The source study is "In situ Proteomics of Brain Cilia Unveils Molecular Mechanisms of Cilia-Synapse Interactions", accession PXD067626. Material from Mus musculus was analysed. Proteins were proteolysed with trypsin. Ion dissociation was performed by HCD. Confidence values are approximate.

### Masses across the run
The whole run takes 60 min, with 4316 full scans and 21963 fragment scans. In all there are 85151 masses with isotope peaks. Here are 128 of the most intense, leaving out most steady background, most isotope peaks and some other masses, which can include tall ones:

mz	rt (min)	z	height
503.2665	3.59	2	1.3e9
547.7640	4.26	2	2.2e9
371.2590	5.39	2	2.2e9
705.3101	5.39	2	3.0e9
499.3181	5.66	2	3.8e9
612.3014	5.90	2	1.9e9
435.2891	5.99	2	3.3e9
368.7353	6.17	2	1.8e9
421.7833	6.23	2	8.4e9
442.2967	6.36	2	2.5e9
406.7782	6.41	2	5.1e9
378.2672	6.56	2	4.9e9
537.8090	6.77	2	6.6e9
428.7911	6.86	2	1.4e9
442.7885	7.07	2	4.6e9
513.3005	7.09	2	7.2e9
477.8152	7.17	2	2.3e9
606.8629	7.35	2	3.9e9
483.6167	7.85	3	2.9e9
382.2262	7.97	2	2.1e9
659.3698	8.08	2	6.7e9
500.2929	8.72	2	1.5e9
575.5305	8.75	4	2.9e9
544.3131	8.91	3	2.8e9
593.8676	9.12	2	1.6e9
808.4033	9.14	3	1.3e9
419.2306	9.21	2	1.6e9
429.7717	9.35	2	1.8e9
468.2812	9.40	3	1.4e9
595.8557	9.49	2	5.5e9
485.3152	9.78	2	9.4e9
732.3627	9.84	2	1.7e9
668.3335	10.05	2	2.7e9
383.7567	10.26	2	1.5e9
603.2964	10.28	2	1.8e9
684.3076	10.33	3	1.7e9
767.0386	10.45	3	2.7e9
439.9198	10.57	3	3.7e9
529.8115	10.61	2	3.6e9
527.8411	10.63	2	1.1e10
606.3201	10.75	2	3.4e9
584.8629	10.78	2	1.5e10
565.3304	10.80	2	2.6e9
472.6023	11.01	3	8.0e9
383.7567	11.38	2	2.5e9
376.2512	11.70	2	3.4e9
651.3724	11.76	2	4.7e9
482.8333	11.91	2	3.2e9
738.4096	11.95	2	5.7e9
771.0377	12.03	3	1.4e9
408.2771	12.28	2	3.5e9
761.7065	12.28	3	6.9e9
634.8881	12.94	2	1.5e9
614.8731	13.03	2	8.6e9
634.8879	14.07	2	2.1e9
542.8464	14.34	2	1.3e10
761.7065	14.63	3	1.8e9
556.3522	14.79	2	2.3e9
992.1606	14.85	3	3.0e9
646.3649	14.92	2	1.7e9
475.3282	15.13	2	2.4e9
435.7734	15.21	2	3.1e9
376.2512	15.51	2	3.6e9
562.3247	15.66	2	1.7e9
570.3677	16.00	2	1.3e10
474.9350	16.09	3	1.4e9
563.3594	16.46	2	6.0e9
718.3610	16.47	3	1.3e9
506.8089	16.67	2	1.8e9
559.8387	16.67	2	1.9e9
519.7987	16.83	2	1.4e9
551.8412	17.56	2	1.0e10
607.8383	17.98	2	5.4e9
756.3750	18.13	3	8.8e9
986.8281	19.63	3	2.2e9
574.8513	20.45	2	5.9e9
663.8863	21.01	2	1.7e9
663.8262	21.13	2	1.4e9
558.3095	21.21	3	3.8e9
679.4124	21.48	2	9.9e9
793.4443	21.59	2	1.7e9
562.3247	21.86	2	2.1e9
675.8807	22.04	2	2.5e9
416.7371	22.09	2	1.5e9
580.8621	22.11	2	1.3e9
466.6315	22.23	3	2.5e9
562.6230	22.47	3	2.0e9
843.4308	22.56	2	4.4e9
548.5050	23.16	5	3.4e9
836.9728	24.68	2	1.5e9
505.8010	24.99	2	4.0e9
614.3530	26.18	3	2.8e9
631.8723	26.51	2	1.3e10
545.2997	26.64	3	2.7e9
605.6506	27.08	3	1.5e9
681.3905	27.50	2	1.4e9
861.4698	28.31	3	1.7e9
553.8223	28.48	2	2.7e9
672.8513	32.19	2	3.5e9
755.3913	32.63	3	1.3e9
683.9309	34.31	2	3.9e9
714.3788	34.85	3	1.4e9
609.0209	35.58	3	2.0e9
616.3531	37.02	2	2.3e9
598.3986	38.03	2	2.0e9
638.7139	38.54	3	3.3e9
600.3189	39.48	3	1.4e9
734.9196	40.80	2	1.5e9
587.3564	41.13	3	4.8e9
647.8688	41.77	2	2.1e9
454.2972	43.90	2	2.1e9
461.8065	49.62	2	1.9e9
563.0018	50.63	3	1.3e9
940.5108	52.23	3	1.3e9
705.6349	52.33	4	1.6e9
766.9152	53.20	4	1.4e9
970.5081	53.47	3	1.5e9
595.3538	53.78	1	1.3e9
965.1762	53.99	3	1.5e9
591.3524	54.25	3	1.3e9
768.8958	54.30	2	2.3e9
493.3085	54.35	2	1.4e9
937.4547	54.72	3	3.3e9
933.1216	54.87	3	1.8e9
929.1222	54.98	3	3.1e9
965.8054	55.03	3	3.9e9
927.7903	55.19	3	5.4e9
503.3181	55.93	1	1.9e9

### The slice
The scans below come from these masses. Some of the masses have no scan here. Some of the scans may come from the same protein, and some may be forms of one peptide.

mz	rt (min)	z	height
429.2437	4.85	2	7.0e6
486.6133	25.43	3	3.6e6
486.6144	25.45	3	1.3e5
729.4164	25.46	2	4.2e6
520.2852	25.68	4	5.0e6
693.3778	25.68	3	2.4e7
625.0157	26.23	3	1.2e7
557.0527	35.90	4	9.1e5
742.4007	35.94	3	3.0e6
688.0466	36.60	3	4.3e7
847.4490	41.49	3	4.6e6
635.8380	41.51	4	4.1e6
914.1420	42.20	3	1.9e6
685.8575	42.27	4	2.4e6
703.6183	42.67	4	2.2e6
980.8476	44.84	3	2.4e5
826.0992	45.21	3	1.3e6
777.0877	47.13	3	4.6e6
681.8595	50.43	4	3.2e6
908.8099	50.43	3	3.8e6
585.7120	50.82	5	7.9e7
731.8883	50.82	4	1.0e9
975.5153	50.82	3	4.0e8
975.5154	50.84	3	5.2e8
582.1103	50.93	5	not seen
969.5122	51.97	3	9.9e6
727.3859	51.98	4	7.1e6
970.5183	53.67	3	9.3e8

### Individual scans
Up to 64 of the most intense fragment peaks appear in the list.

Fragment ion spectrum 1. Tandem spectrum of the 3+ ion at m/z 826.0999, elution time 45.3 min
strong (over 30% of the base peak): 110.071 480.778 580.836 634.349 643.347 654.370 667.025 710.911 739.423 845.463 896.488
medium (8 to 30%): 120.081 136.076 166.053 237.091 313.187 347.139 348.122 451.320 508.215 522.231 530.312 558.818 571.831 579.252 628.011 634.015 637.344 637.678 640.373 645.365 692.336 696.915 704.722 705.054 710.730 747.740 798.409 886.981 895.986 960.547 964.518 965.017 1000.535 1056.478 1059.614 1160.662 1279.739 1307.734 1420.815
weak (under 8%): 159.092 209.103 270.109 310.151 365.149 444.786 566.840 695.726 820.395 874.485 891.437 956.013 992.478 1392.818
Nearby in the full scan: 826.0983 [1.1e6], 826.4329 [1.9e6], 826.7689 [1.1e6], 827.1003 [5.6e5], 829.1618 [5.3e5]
Assignment: [+304.2071]-RLAAEDVTFIGPDTHAIQAM[+15.9949]
Chance of being right: 0.99
Peak identities:
* 110.071 = H immonium
* 120.081 = F immonium
* 166.053 = y1
* 209.103 = internal-HA
* 237.091 = y2
* 270.109 = internal-GPD
* 310.151 = internal-THA
* 313.187 = internal-AIQ
* 347.139 = y3-18
* 348.122 = y3-17
* 365.149 = y3
* 480.778 = b6^2
* 522.231 = internal-PDTHA
* 530.312 = b7^2
* 571.831 = b8-18^2
* 580.836 = b8^2
* 645.365 = b9-18^2
* 654.370 = b9^2
* 710.911 = b10^2
* 739.423 = b11^2
* 845.463 = b13^2
* 886.981 = b14-18^2
* 895.986 = b14^2
* 896.488 = b14^2 isotope
* 960.547 = b6
* 964.518 = b15^2
* 965.017 = b15^2 isotope
* 992.478 = y10-64
* 1056.478 = y10
* 1059.614 = b7
* 1160.662 = b8
* 1279.739 = a9
* 1307.734 = b9
* 1392.818 = a10
* 1420.815 = b10

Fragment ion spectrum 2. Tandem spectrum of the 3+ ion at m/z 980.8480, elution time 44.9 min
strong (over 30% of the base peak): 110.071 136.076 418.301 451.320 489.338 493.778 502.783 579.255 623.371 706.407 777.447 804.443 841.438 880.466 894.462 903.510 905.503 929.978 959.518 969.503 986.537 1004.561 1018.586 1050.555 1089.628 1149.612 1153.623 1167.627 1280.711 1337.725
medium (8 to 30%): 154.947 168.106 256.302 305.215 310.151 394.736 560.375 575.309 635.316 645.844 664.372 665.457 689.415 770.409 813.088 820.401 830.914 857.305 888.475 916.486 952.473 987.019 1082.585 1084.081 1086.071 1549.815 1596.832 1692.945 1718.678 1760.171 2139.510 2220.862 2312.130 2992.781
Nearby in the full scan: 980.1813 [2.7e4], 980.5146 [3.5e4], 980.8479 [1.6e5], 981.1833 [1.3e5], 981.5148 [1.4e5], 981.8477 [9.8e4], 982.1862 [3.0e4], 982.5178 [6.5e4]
Assignment: not identified

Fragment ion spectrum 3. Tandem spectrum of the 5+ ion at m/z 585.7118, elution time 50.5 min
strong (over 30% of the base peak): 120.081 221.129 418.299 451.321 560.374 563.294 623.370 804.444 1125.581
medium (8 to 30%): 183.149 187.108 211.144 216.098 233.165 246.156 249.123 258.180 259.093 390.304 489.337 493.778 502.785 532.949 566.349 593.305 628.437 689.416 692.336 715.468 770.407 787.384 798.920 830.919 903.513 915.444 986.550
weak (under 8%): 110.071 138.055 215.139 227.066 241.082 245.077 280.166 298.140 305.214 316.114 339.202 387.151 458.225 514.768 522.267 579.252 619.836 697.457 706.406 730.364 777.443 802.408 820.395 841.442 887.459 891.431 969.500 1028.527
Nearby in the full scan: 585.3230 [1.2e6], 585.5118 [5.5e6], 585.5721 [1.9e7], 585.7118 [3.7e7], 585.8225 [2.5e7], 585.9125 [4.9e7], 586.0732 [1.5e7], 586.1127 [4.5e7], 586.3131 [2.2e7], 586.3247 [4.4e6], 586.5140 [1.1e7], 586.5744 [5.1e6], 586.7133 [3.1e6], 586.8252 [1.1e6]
Assignment: [+304.2071]-LAAEDVTFIGPDTHAIQAM[+15.9949]GDK[+304.2071]
Chance of being right: 0.99
Peak identities:
* 110.071 = H immonium
* 120.081 = F immonium
* 221.129 = internal-TF-28
* 227.066 = internal-ED-18
* 245.077 = internal-ED
* 249.123 = internal-TF
* 305.214 = whole tag
* 316.114 = internal-AED
* 387.151 = internal-AAED
* 390.304 = a1
* 418.299 = b1
* 451.321 = y1
* 489.337 = b2
* 560.374 = b3
* 566.349 = y2
* 623.370 = y3
* 689.416 = b4
* 706.406 = y4-64
* 770.407 = y4
* 777.443 = y5-64
* 798.920 = y13-64^2
* 802.408 = y12^2
* 804.444 = b5
* 830.919 = y13^2
* 841.442 = y5
* 887.459 = y14^2
* 903.513 = b6
* 969.500 = y6
* 986.550 = b7-18

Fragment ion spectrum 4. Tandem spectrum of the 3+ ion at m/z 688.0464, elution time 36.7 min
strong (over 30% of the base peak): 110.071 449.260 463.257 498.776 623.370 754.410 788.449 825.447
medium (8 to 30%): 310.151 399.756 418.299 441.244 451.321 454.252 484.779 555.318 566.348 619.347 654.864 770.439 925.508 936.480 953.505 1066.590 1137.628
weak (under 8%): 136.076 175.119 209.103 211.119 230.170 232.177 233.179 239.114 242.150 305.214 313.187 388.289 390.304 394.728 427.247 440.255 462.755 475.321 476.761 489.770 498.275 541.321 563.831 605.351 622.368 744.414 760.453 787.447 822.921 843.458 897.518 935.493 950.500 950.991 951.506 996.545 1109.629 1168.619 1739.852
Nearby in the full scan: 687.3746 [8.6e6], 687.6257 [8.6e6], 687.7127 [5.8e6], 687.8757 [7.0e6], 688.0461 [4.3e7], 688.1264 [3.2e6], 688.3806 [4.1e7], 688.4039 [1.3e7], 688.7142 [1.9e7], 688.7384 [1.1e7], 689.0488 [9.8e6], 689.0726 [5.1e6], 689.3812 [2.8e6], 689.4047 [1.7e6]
Compared with scan 3, this peptide measures about 862.41 Da lighter. Shared peaks include scan 3's b1, y1, y2 and y3.
Assignment: [+304.2071]-IGPDTHAIQAMGDK[+304.2071]
Chance of being right: 0.99
Peak identities:
* 110.071 = H immonium
* 209.103 = internal-HA
* 211.119 = internal-TH-28
* 239.114 = internal-TH
* 242.150 = internal-IQ
* 305.214 = whole tag
* 310.151 = internal-THA
* 313.187 = internal-AIQ
* 390.304 = a1
* 418.299 = b1
* 451.321 = y1
* 454.252 = b6-18^2
* 463.257 = b6^2
* 475.321 = b2
* 489.770 = b7-18^2
* 498.776 = b7^2
* 555.318 = b8^2
* 566.348 = y2
* 619.347 = b9^2
* 623.370 = y3
* 654.864 = b10^2
* 754.410 = y4
* 760.453 = a5
* 770.439 = b5-18
* 788.449 = b5
* 822.921 = y13^2
* 825.447 = y5
* 897.518 = a6
* 925.508 = b6
* 935.493 = y6-18
* 936.480 = y6-17
* 953.505 = y6
* 996.545 = b7
* 1066.590 = y7
* 1109.629 = b8
* 1137.628 = y8

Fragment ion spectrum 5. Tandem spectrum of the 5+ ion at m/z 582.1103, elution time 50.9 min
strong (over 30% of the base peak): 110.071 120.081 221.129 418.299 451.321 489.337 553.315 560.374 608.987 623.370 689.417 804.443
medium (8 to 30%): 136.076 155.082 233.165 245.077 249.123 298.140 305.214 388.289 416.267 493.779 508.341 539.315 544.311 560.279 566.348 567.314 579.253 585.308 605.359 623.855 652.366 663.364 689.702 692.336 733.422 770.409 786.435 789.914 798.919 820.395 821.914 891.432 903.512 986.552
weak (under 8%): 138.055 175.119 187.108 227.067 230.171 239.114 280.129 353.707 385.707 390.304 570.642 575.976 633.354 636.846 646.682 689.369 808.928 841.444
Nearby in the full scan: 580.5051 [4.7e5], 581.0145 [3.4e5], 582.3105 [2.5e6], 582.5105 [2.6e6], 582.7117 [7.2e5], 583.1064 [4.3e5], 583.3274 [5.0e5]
Assignment: no reliable match

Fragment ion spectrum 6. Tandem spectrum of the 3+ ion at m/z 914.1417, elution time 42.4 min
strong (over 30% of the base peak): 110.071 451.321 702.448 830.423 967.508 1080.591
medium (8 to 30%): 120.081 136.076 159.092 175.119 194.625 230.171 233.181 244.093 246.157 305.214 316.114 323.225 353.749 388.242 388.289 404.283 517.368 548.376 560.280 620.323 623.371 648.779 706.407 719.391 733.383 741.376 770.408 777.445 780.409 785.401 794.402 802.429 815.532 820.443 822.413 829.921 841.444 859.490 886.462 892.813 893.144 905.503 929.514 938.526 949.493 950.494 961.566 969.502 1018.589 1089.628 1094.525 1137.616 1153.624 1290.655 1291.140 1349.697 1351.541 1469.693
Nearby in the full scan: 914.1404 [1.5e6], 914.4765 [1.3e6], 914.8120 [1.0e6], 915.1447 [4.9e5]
Relative to scan 3, the neutral mass is about 184.12 Da lighter. Recurring here: that scan's y1, y3, y4, y5 and y6. Moved by the same mass: that scan's b5 to 620.323 (b3 here), b6 to 719.391 (b4 here).
Assignment: [+304.2071]-AEDVTFIGPDTHAIQAM[+15.9949]GDK[+304.2071]
Chance of being right: 0.99
Peak identities:
* 110.071 = H immonium
* 120.081 = F immonium
* 305.214 = whole tag
* 451.321 = y1
* 620.323 = b3
* 623.371 = y3
* 706.407 = y4-64
* 719.391 = b4
* 770.408 = y4
* 777.445 = y5-64
* 785.401 = b12-18^2
* 794.402 = b12^2
* 802.429 = b5-18
* 820.443 = b5
* 822.413 = y13-17^2
* 829.921 = b13^2
* 830.423 = b13^2 isotope
* 841.444 = y5
* 886.462 = b14^2
* 892.813 = precursor-64^3
* 893.144 = precursor-64^3 isotope
* 905.503 = y6-64
* 949.493 = b6-18
* 950.494 = b15^2
* 967.508 = b6
* 969.502 = y6
* 1018.589 = y7-64
* 1080.591 = b7
* 1089.628 = y8-64
* 1137.616 = b8
* 1153.624 = y8
* 1349.697 = b10

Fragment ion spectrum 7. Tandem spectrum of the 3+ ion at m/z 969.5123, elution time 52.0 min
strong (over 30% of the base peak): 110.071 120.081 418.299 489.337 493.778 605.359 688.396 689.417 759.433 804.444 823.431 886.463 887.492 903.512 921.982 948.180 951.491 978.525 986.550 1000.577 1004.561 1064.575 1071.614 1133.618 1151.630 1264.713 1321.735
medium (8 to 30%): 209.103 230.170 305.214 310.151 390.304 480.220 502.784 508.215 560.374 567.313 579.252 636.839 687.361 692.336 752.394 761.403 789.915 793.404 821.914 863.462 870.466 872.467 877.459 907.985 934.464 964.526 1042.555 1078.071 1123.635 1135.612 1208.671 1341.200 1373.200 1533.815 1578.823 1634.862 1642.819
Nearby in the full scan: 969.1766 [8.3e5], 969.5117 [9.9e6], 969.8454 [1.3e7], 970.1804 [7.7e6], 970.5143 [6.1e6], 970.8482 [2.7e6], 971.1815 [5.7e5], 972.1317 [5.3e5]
Compared with scan 3, this peptide measures about 18.01 Da lighter. Shared peaks include scan 3's b1, b2, b3, b4, b5 and b6. Shifted by that mass, divided by the ion's charge: scan 3's y3 to 605.359, y4 to 752.394, y5 to 823.431, y6 to 951.491, y12^2 to 793.404.
Assignment: [+304.2071]-LAAEDVTFIGPDTHAIQAM[+15.9949]GD[-18.0106]K[+304.2071]
Chance of being right: 0.90
Peak identities:
* 110.071 = H immonium
* 120.081 = F immonium
* 209.103 = internal-HA
* 305.214 = whole tag
* 310.151 = internal-THA
* 390.304 = a1
* 418.299 = b1
* 489.337 = b2
* 560.374 = b3
* 605.359 = y3
* 636.839 = y9^2
* 687.361 = y10^2
* 688.396 = y4-64
* 689.417 = b4
* 752.394 = y4
* 759.433 = y5-64
* 761.403 = y12-64^2
* 789.915 = y13-64^2
* 793.404 = y12^2
* 804.444 = b5
* 821.914 = y13^2
* 823.431 = y5
* 877.459 = b14-18^2
* 886.463 = b14^2
* 887.492 = y6-64
* 903.512 = b6
* 921.982 = b15^2
* 934.464 = y6-17
* 948.180 = precursor-64^3
* 951.491 = y6
* 978.525 = b16^2
* 986.550 = b7-18
* 1000.577 = y7-64
* 1004.561 = b7
* 1042.555 = b17^2
* 1064.575 = y7
* 1071.614 = y8-64
* 1078.071 = b18^2
* 1123.635 = a8
* 1133.618 = b8-18
* 1135.612 = y8
* 1151.630 = b8
* 1208.671 = y9-64
* 1264.713 = b9
* 1321.735 = b10
* 1533.815 = b12
* 1578.823 = y13-64
* 1634.862 = b13
* 1642.819 = y13

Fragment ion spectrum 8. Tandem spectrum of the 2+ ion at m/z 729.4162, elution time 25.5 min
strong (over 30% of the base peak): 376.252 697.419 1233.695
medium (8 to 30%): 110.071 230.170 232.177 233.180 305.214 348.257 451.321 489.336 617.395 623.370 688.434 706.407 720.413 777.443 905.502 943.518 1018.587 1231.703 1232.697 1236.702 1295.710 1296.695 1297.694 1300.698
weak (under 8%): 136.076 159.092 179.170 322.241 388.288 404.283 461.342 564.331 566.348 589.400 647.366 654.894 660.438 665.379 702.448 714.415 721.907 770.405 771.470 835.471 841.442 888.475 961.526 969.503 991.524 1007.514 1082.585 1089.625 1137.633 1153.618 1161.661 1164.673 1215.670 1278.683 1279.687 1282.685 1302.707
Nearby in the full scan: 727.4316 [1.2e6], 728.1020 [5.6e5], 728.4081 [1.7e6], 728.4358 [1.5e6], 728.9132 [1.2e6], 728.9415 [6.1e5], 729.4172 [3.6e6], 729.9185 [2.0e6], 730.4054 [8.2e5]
Relative to scan 6, this peptide measures about 1282.59 Da lighter. Recurring here: that scan's y1, y3, y4, y5 and y6.
Assignment: [+304.2071]-AIQAM[+15.9949]GDK[+304.2071]
Chance of being right: 0.99
Peak identities:
* 305.214 = whole tag
* 348.257 = a1
* 376.252 = b1
* 451.321 = y1
* 461.342 = a2
* 489.336 = b2
* 566.348 = y2
* 589.400 = a3
* 617.395 = b3
* 623.370 = y3
* 660.438 = a4
* 688.434 = b4
* 697.419 = precursor-64^2
* 706.407 = y4-64
* 720.413 = precursor-18^2
* 770.405 = y4
* 771.470 = b5-64
* 777.443 = y5-64
* 835.471 = b5
* 841.442 = y5
* 905.502 = y6-64
* 943.518 = b7-64
* 969.503 = y6
* 1007.514 = b7
* 1018.587 = y7-64
* 1082.585 = y7

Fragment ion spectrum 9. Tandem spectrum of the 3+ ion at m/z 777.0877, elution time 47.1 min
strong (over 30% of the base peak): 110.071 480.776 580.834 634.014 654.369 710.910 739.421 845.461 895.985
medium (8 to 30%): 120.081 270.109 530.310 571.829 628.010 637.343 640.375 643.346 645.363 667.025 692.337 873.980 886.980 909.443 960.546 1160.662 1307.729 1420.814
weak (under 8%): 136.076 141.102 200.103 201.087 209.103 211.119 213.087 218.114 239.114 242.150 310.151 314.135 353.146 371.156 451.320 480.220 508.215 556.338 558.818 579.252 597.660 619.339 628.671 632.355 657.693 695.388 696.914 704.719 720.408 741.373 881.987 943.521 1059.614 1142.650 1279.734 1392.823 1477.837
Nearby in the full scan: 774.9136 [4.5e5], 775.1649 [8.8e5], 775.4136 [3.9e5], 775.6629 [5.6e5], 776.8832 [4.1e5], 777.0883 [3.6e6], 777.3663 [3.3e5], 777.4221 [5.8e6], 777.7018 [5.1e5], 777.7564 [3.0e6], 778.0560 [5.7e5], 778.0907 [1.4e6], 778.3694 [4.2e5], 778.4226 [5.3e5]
Relative to scan 1, the neutral mass is about 147.04 Da lighter. Recurring here: scan 1's b8^2, b9, b9^2, b10, b10^2, b11^2, b13^2 and b14^2. Moved by the same mass: that scan's y3 to 218.114 (y2 here), y10 to 909.443 (y9 here).
Assignment: [+304.2071]-RLAAEDVTFIGPDTHAIQA
Chance of being right: 0.99
Peak identities:
* 110.071 = H immonium
* 120.081 = F immonium
* 200.103 = y2-18
* 201.087 = y2-17
* 209.103 = internal-HA
* 211.119 = internal-TH-28
* 213.087 = internal-PD
* 218.114 = y2
* 239.114 = internal-TH
* 242.150 = internal-IQ
* 270.109 = internal-GPD
* 310.151 = internal-THA
* 314.135 = internal-PDT
* 371.156 = internal-GPDT
* 480.776 = b6^2
* 530.310 = b7^2
* 571.829 = b8-18^2
* 580.834 = b8^2
* 645.363 = b9-18^2
* 654.369 = b9^2
* 710.910 = b10^2
* 739.421 = b11^2
* 845.461 = b13^2
* 886.980 = b14-18^2
* 895.985 = b14^2
* 909.443 = y9
* 943.521 = b6-17
* 960.546 = b6
* 1059.614 = b7
* 1142.650 = b8-18
* 1160.662 = b8
* 1279.734 = a9
* 1307.729 = b9
* 1392.823 = a10
* 1420.814 = b10
* 1477.837 = b11

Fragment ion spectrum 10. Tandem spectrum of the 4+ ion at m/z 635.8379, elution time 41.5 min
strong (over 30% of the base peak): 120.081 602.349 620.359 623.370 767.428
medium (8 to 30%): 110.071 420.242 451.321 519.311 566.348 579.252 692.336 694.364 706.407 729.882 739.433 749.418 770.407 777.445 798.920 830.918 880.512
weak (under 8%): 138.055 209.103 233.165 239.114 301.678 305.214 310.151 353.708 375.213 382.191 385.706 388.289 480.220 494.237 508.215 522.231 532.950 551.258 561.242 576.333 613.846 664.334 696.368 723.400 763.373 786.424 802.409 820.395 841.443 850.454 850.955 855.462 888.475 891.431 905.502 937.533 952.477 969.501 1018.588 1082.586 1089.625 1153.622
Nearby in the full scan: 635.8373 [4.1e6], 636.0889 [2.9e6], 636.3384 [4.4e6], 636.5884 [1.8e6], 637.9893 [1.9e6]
Compared with scan 6, the neutral mass is about 200.08 Da lighter. The peaks in common include that scan's y1, y3, y4, y5, y6 and y8. Shifted by that mass: scan 6's b3 to 420.242 (b1 here), b4 to 519.311 (b2 here), b5 to 620.359 (b3 here), b6 to 767.428 (b4 here), b7 to 880.512 (b5 here).
Assignment: [+304.2071]-DVTFIGPDTHAIQAM[+15.9949]GDK[+304.2071]
Chance of being right: 0.99
Peak identities:
* 110.071 = H immonium
* 120.081 = F immonium
* 209.103 = internal-HA
* 239.114 = internal-TH
* 305.214 = whole tag
* 310.151 = internal-THA
* 353.708 = y4-64^2
* 385.706 = y4^2
* 420.242 = b1
* 451.321 = y1
* 519.311 = b2
* 522.231 = internal-PDTHA
* 566.348 = y2
* 602.349 = b3-18
* 620.359 = b3
* 623.370 = y3
* 694.364 = b10^2
* 696.368 = y10^2
* 706.407 = y4-64
* 729.882 = b11^2
* 739.433 = a4
* 749.418 = b4-18
* 767.428 = b4
* 770.407 = y4
* 777.445 = y5-64
* 786.424 = b12^2
* 798.920 = y13-64^2
* 802.409 = y12^2
* 830.918 = y13^2
* 841.443 = y5
* 850.454 = b13^2
* 850.955 = b13^2 isotope
* 880.512 = b5
* 905.502 = y6-64
* 937.533 = b6
* 952.477 = y6-17
* 969.501 = y6
* 1018.588 = y7-64
* 1082.586 = y7
* 1089.625 = y8-64
* 1153.622 = y8

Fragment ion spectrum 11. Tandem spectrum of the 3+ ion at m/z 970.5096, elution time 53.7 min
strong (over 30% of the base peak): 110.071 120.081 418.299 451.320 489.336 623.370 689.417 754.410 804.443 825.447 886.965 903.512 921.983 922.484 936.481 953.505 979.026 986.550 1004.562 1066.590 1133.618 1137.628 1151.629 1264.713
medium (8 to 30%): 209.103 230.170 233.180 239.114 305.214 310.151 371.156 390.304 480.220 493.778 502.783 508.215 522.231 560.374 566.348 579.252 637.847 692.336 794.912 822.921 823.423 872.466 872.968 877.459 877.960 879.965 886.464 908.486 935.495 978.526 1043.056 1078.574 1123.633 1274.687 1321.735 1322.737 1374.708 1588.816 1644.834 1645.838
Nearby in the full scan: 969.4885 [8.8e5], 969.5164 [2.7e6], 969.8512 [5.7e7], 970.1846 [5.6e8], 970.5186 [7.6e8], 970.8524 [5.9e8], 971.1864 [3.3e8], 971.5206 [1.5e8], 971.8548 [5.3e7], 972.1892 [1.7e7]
Assignment: no confident match

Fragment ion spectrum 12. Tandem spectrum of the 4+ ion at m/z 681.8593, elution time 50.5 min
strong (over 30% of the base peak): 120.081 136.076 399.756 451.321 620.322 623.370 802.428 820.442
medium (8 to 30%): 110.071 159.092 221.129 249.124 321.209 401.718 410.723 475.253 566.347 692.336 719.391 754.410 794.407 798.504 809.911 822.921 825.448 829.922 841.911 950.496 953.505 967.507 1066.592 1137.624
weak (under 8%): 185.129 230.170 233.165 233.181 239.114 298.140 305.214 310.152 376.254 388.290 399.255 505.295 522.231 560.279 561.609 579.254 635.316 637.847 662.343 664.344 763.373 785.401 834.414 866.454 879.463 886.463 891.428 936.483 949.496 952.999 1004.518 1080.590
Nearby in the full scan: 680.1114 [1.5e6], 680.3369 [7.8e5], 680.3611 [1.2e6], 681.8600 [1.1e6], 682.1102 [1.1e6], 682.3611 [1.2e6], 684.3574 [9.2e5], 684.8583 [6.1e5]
Relative to scan 6, the neutral mass is about 16.00 Da lighter. The peaks in common include that scan's b6, b7, b12^2, b13^2, b14^2, b15^2, y1 and y3. Shifted by that mass: that scan's y4 to 754.410, y5 to 825.448, y6 to 953.505.
Assignment: [+304.2071]-AEDVTFIGPDTHAIQAMGDK[+304.2071]
Chance of being right: 0.99
Peak identities:
* 110.071 = H immonium
* 120.081 = F immonium
* 185.129 = internal-AI
* 221.129 = internal-TF-28
* 239.114 = internal-TH
* 249.124 = internal-TF
* 305.214 = whole tag
* 310.152 = internal-THA
* 376.254 = b1
* 451.321 = y1
* 505.295 = b2
* 522.231 = internal-PDTHA
* 566.347 = y2
* 620.322 = b3
* 623.370 = y3
* 635.316 = internal-PDTHAI
* 637.847 = y9^2
* 719.391 = b4
* 754.410 = y4
* 785.401 = b12-18^2
* 794.407 = b12^2
* 802.428 = b5-18
* 820.442 = b5
* 822.921 = y13^2
* 825.448 = y5
* 829.922 = b13^2
* 879.463 = y14^2
* 886.463 = b14^2
* 936.483 = y6-17
* 949.496 = b6-18
* 950.496 = b15^2
* 952.999 = y15^2
* 953.505 = y6
* 967.507 = b6
* 1066.592 = y7
* 1080.590 = b7

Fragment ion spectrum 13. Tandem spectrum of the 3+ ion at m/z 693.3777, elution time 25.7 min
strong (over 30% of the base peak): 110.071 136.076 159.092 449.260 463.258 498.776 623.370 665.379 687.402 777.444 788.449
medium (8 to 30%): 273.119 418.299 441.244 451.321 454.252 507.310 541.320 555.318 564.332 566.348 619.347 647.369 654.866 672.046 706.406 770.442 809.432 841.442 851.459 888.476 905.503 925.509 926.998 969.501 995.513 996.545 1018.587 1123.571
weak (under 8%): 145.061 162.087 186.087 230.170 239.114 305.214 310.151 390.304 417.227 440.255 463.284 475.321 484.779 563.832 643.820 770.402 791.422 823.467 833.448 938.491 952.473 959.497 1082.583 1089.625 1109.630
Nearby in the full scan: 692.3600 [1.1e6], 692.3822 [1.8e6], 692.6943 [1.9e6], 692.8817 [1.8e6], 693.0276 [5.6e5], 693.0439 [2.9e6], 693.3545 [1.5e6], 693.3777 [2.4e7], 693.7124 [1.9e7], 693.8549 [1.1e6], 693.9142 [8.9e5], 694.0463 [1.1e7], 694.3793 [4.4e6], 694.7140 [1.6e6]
Relative to scan 4, the neutral mass is about 15.99 Da heavier. Recurring here: that scan's b7^2, b8, b8^2, b9^2, b10^2, y1, y2 and y3. Shifted by that mass: scan 4's y4 to 770.402, y5 to 841.442, y6 to 969.501, y7 to 1082.583.
Assignment: [+304.2071]-IGPDTHAIQAM[+15.9949]GDK[+304.2071]
Chance of being right: 0.99
Peak identities:
* 110.071 = H immonium
* 239.114 = internal-TH
* 305.214 = whole tag
* 310.151 = internal-THA
* 390.304 = a1
* 418.299 = b1
* 451.321 = y1
* 454.252 = b6-18^2
* 463.258 = b6^2
* 475.321 = b2
* 498.776 = b7^2
* 555.318 = b8^2
* 566.348 = y2
* 619.347 = b9^2
* 623.370 = y3
* 654.866 = b10^2
* 672.046 = precursor-64^3
* 687.402 = b4
* 706.406 = y4-64
* 770.402 = y4
* 770.442 = b5-18
* 777.444 = y5-64
* 788.449 = b5
* 841.442 = y5
* 905.503 = y6-64
* 925.509 = b6
* 952.473 = y6-17
* 969.501 = y6
* 996.545 = b7
* 1018.587 = y7-64
* 1082.583 = y7
* 1089.625 = y8-64
* 1109.630 = b8

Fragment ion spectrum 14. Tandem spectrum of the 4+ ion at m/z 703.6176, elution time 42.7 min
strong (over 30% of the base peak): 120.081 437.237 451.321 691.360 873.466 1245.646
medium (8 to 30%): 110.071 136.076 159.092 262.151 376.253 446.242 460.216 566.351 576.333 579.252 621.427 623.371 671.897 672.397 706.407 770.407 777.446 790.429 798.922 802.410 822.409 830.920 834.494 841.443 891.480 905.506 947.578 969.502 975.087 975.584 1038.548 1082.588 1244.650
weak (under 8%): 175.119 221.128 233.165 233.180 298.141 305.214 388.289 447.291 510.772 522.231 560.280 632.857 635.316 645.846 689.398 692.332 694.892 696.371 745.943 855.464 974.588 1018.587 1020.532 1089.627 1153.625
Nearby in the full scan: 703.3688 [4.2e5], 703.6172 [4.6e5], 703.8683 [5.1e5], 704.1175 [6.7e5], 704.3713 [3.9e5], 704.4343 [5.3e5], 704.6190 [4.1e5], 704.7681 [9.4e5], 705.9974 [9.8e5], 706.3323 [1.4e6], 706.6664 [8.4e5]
Relative to scan 6, this peptide measures about 71.04 Da heavier. Shared peaks include that scan's y1, y3, y4, y5, y6 and y8. Moved by the same mass: scan 6's b3 to 691.360 (b4 here), b4 to 790.429 (b5 here), b5 to 891.480 (b6 here), b6 to 1038.548 (b7 here).
Assignment: [+304.2071]-AAEDVTFIGPDTHAIQAM[+15.9949]GDK[+304.2071]
Chance of being right: 0.99
Peak identities:
* 110.071 = H immonium
* 120.081 = F immonium
* 305.214 = whole tag
* 376.253 = b1
* 447.291 = b2
* 451.321 = y1
* 522.231 = internal-PDTHA
* 566.351 = y2
* 576.333 = b3
* 623.371 = y3
* 635.316 = internal-PDTHAI
* 645.846 = y9^2
* 691.360 = b4
* 696.371 = y10^2
* 706.407 = y4-64
* 770.407 = y4
* 777.446 = y5-64
* 790.429 = b5
* 798.922 = y13-64^2
* 802.410 = y12^2
* 822.409 = y13-17^2
* 830.920 = y13^2
* 841.443 = y5
* 873.466 = b6-18
* 891.480 = b6
* 905.506 = y6-64
* 969.502 = y6
* 1018.587 = y7-64
* 1020.532 = b7-18
* 1038.548 = b7
* 1082.588 = y7
* 1089.627 = y8-64
* 1153.625 = y8

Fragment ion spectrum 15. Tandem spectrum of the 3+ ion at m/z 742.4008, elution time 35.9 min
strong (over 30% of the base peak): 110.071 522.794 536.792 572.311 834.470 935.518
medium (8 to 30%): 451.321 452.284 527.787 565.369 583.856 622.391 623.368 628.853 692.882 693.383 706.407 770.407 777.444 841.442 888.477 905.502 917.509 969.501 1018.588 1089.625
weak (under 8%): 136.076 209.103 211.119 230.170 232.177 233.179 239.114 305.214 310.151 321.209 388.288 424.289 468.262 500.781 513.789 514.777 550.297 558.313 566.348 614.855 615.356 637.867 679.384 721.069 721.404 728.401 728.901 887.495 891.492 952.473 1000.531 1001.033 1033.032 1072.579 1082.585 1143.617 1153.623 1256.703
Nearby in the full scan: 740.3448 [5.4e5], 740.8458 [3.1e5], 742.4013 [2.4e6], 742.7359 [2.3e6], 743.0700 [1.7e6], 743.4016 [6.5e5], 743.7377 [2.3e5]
Relative to scan 13, this peptide measures about 147.07 Da heavier. Shared peaks include that scan's y1, y2, y3, y4, y5, y6 and y7. Moved by the same mass: that scan's b1 to 565.369 (b2 here), b2 to 622.391 (b3 here), b4 to 834.470 (b5 here), b5 to 935.518 (b6 here), b6 to 1072.579 (b7 here).
Assignment: [+304.2071]-FIGPDTHAIQAM[+15.9949]GDK[+304.2071]
Chance of being right: 0.99
Peak identities:
* 110.071 = H immonium
* 209.103 = internal-HA
* 211.119 = internal-TH-28
* 239.114 = internal-TH
* 305.214 = whole tag
* 310.151 = internal-THA
* 424.289 = a1
* 451.321 = y1
* 452.284 = b1
* 527.787 = b7-18^2
* 536.792 = b7^2
* 565.369 = b2
* 566.348 = y2
* 572.311 = b8^2
* 622.391 = b3
* 623.368 = y3
* 628.853 = b9^2
* 692.882 = b10^2
* 693.383 = b10^2 isotope
* 706.407 = y4-64
* 721.069 = precursor-64^3
* 721.404 = precursor-64^3 isotope
* 728.401 = b11^2
* 728.901 = b11^2 isotope
* 770.407 = y4
* 777.444 = y5-64
* 834.470 = b5
* 841.442 = y5
* 905.502 = y6-64
* 917.509 = b6-18
* 935.518 = b6
* 952.473 = y6-17
* 969.501 = y6
* 1018.588 = y7-64
* 1072.579 = b7
* 1082.585 = y7
* 1089.625 = y8-64
* 1143.617 = b8
* 1153.623 = y8
* 1256.703 = b9

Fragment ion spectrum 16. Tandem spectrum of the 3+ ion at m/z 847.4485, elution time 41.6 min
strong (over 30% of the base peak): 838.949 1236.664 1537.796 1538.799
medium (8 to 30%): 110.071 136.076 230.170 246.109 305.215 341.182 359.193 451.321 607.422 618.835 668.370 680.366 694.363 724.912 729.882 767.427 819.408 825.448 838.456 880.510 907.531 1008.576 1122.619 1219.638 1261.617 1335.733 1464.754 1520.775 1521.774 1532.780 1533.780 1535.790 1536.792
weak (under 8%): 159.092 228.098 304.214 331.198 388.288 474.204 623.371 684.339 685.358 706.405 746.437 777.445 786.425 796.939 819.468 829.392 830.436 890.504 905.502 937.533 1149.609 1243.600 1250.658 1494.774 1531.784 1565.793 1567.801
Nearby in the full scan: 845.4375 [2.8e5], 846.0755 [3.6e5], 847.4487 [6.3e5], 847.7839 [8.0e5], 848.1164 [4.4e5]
The same neutral mass as scan 10, in a different charge state and at about the same time. Shared peaks include scan 10's b4, b5, b6, b10^2, b11^2, b12^2, y1 and y3.
Assignment: [+304.2071]-DVTFIGPDTHAIQAM[+15.9949]GDK[+304.2071]
Chance of being right: 0.90
Peak identities:
* 110.071 = H immonium
* 305.215 = whole tag
* 451.321 = y1
* 623.371 = y3
* 685.358 = b10-18^2
* 694.363 = b10^2
* 706.405 = y4-64
* 729.882 = b11^2
* 767.427 = b4
* 777.445 = y5-64
* 786.425 = b12^2
* 880.510 = b5
* 905.502 = y6-64
* 937.533 = b6
* 1149.609 = b8
* 1250.658 = b9

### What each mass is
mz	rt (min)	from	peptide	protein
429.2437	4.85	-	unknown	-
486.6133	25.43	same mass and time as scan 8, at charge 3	[+304.2071]-AIQAM[+15.9949]GDK[+304.2071]	Pcca
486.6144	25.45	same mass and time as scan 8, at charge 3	[+304.2071]-AIQAM[+15.9949]GDK[+304.2071]	Pcca
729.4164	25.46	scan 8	[+304.2071]-AIQAM[+15.9949]GDK[+304.2071]	Pcca
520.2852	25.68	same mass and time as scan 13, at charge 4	[+304.2071]-IGPDTHAIQAM[+15.9949]GDK[+304.2071]	Pcca
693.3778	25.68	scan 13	[+304.2071]-IGPDTHAIQAM[+15.9949]GDK[+304.2071]	Pcca
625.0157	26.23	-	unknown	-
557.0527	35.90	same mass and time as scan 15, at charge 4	[+304.2071]-FIGPDTHAIQAM[+15.9949]GDK[+304.2071]	Pcca
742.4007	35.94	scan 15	[+304.2071]-FIGPDTHAIQAM[+15.9949]GDK[+304.2071]	Pcca
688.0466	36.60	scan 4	[+304.2071]-IGPDTHAIQAMGDK[+304.2071]	Pcca
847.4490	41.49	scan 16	[+304.2071]-DVTFIGPDTHAIQAM[+15.9949]GDK[+304.2071]	Pcca
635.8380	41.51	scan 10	[+304.2071]-DVTFIGPDTHAIQAM[+15.9949]GDK[+304.2071]	Pcca
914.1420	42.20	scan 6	[+304.2071]-AEDVTFIGPDTHAIQAM[+15.9949]GDK[+304.2071]	Pcca
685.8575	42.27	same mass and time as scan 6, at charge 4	[+304.2071]-AEDVTFIGPDTHAIQAM[+15.9949]GDK[+304.2071]	Pcca
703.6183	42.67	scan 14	[+304.2071]-AAEDVTFIGPDTHAIQAM[+15.9949]GDK[+304.2071]	Pcca
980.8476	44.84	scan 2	unknown	-
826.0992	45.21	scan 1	[+304.2071]-RLAAEDVTFIGPDTHAIQAM[+15.9949]	Pcca
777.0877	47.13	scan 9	[+304.2071]-RLAAEDVTFIGPDTHAIQA	Pcca
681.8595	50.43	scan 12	[+304.2071]-AEDVTFIGPDTHAIQAMGDK[+304.2071]	Pcca
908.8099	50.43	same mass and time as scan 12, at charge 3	[+304.2071]-AEDVTFIGPDTHAIQAMGDK[+304.2071]	Pcca
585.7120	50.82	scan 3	[+304.2071]-LAAEDVTFIGPDTHAIQAM[+15.9949]GDK[+304.2071]	Pcca
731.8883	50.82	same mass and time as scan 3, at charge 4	[+304.2071]-LAAEDVTFIGPDTHAIQAM[+15.9949]GDK[+304.2071]	Pcca
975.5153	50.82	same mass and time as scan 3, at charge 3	[+304.2071]-LAAEDVTFIGPDTHAIQAM[+15.9949]GDK[+304.2071]	Pcca
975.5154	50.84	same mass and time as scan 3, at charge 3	[+304.2071]-LAAEDVTFIGPDTHAIQAM[+15.9949]GDK[+304.2071]	Pcca
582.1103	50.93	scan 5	unknown	-
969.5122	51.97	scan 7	[+304.2071]-LAAEDVTFIGPDTHAIQAM[+15.9949]GD[-18.0106]K[+304.2071]	Pcca
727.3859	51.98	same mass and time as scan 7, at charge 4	[+304.2071]-LAAEDVTFIGPDTHAIQAM[+15.9949]GD[-18.0106]K[+304.2071]	Pcca
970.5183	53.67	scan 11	unknown	-

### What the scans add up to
- Scans 1, 3, 4, 6, 7, 8, 9, 10, 12, 13, 14, 15 and 16: 9 peptides of Propionyl-CoA carboxylase alpha chain, mitochondrial (Pcca, Q91ZA3). These scans cover residues 151-173 of its 724 residues.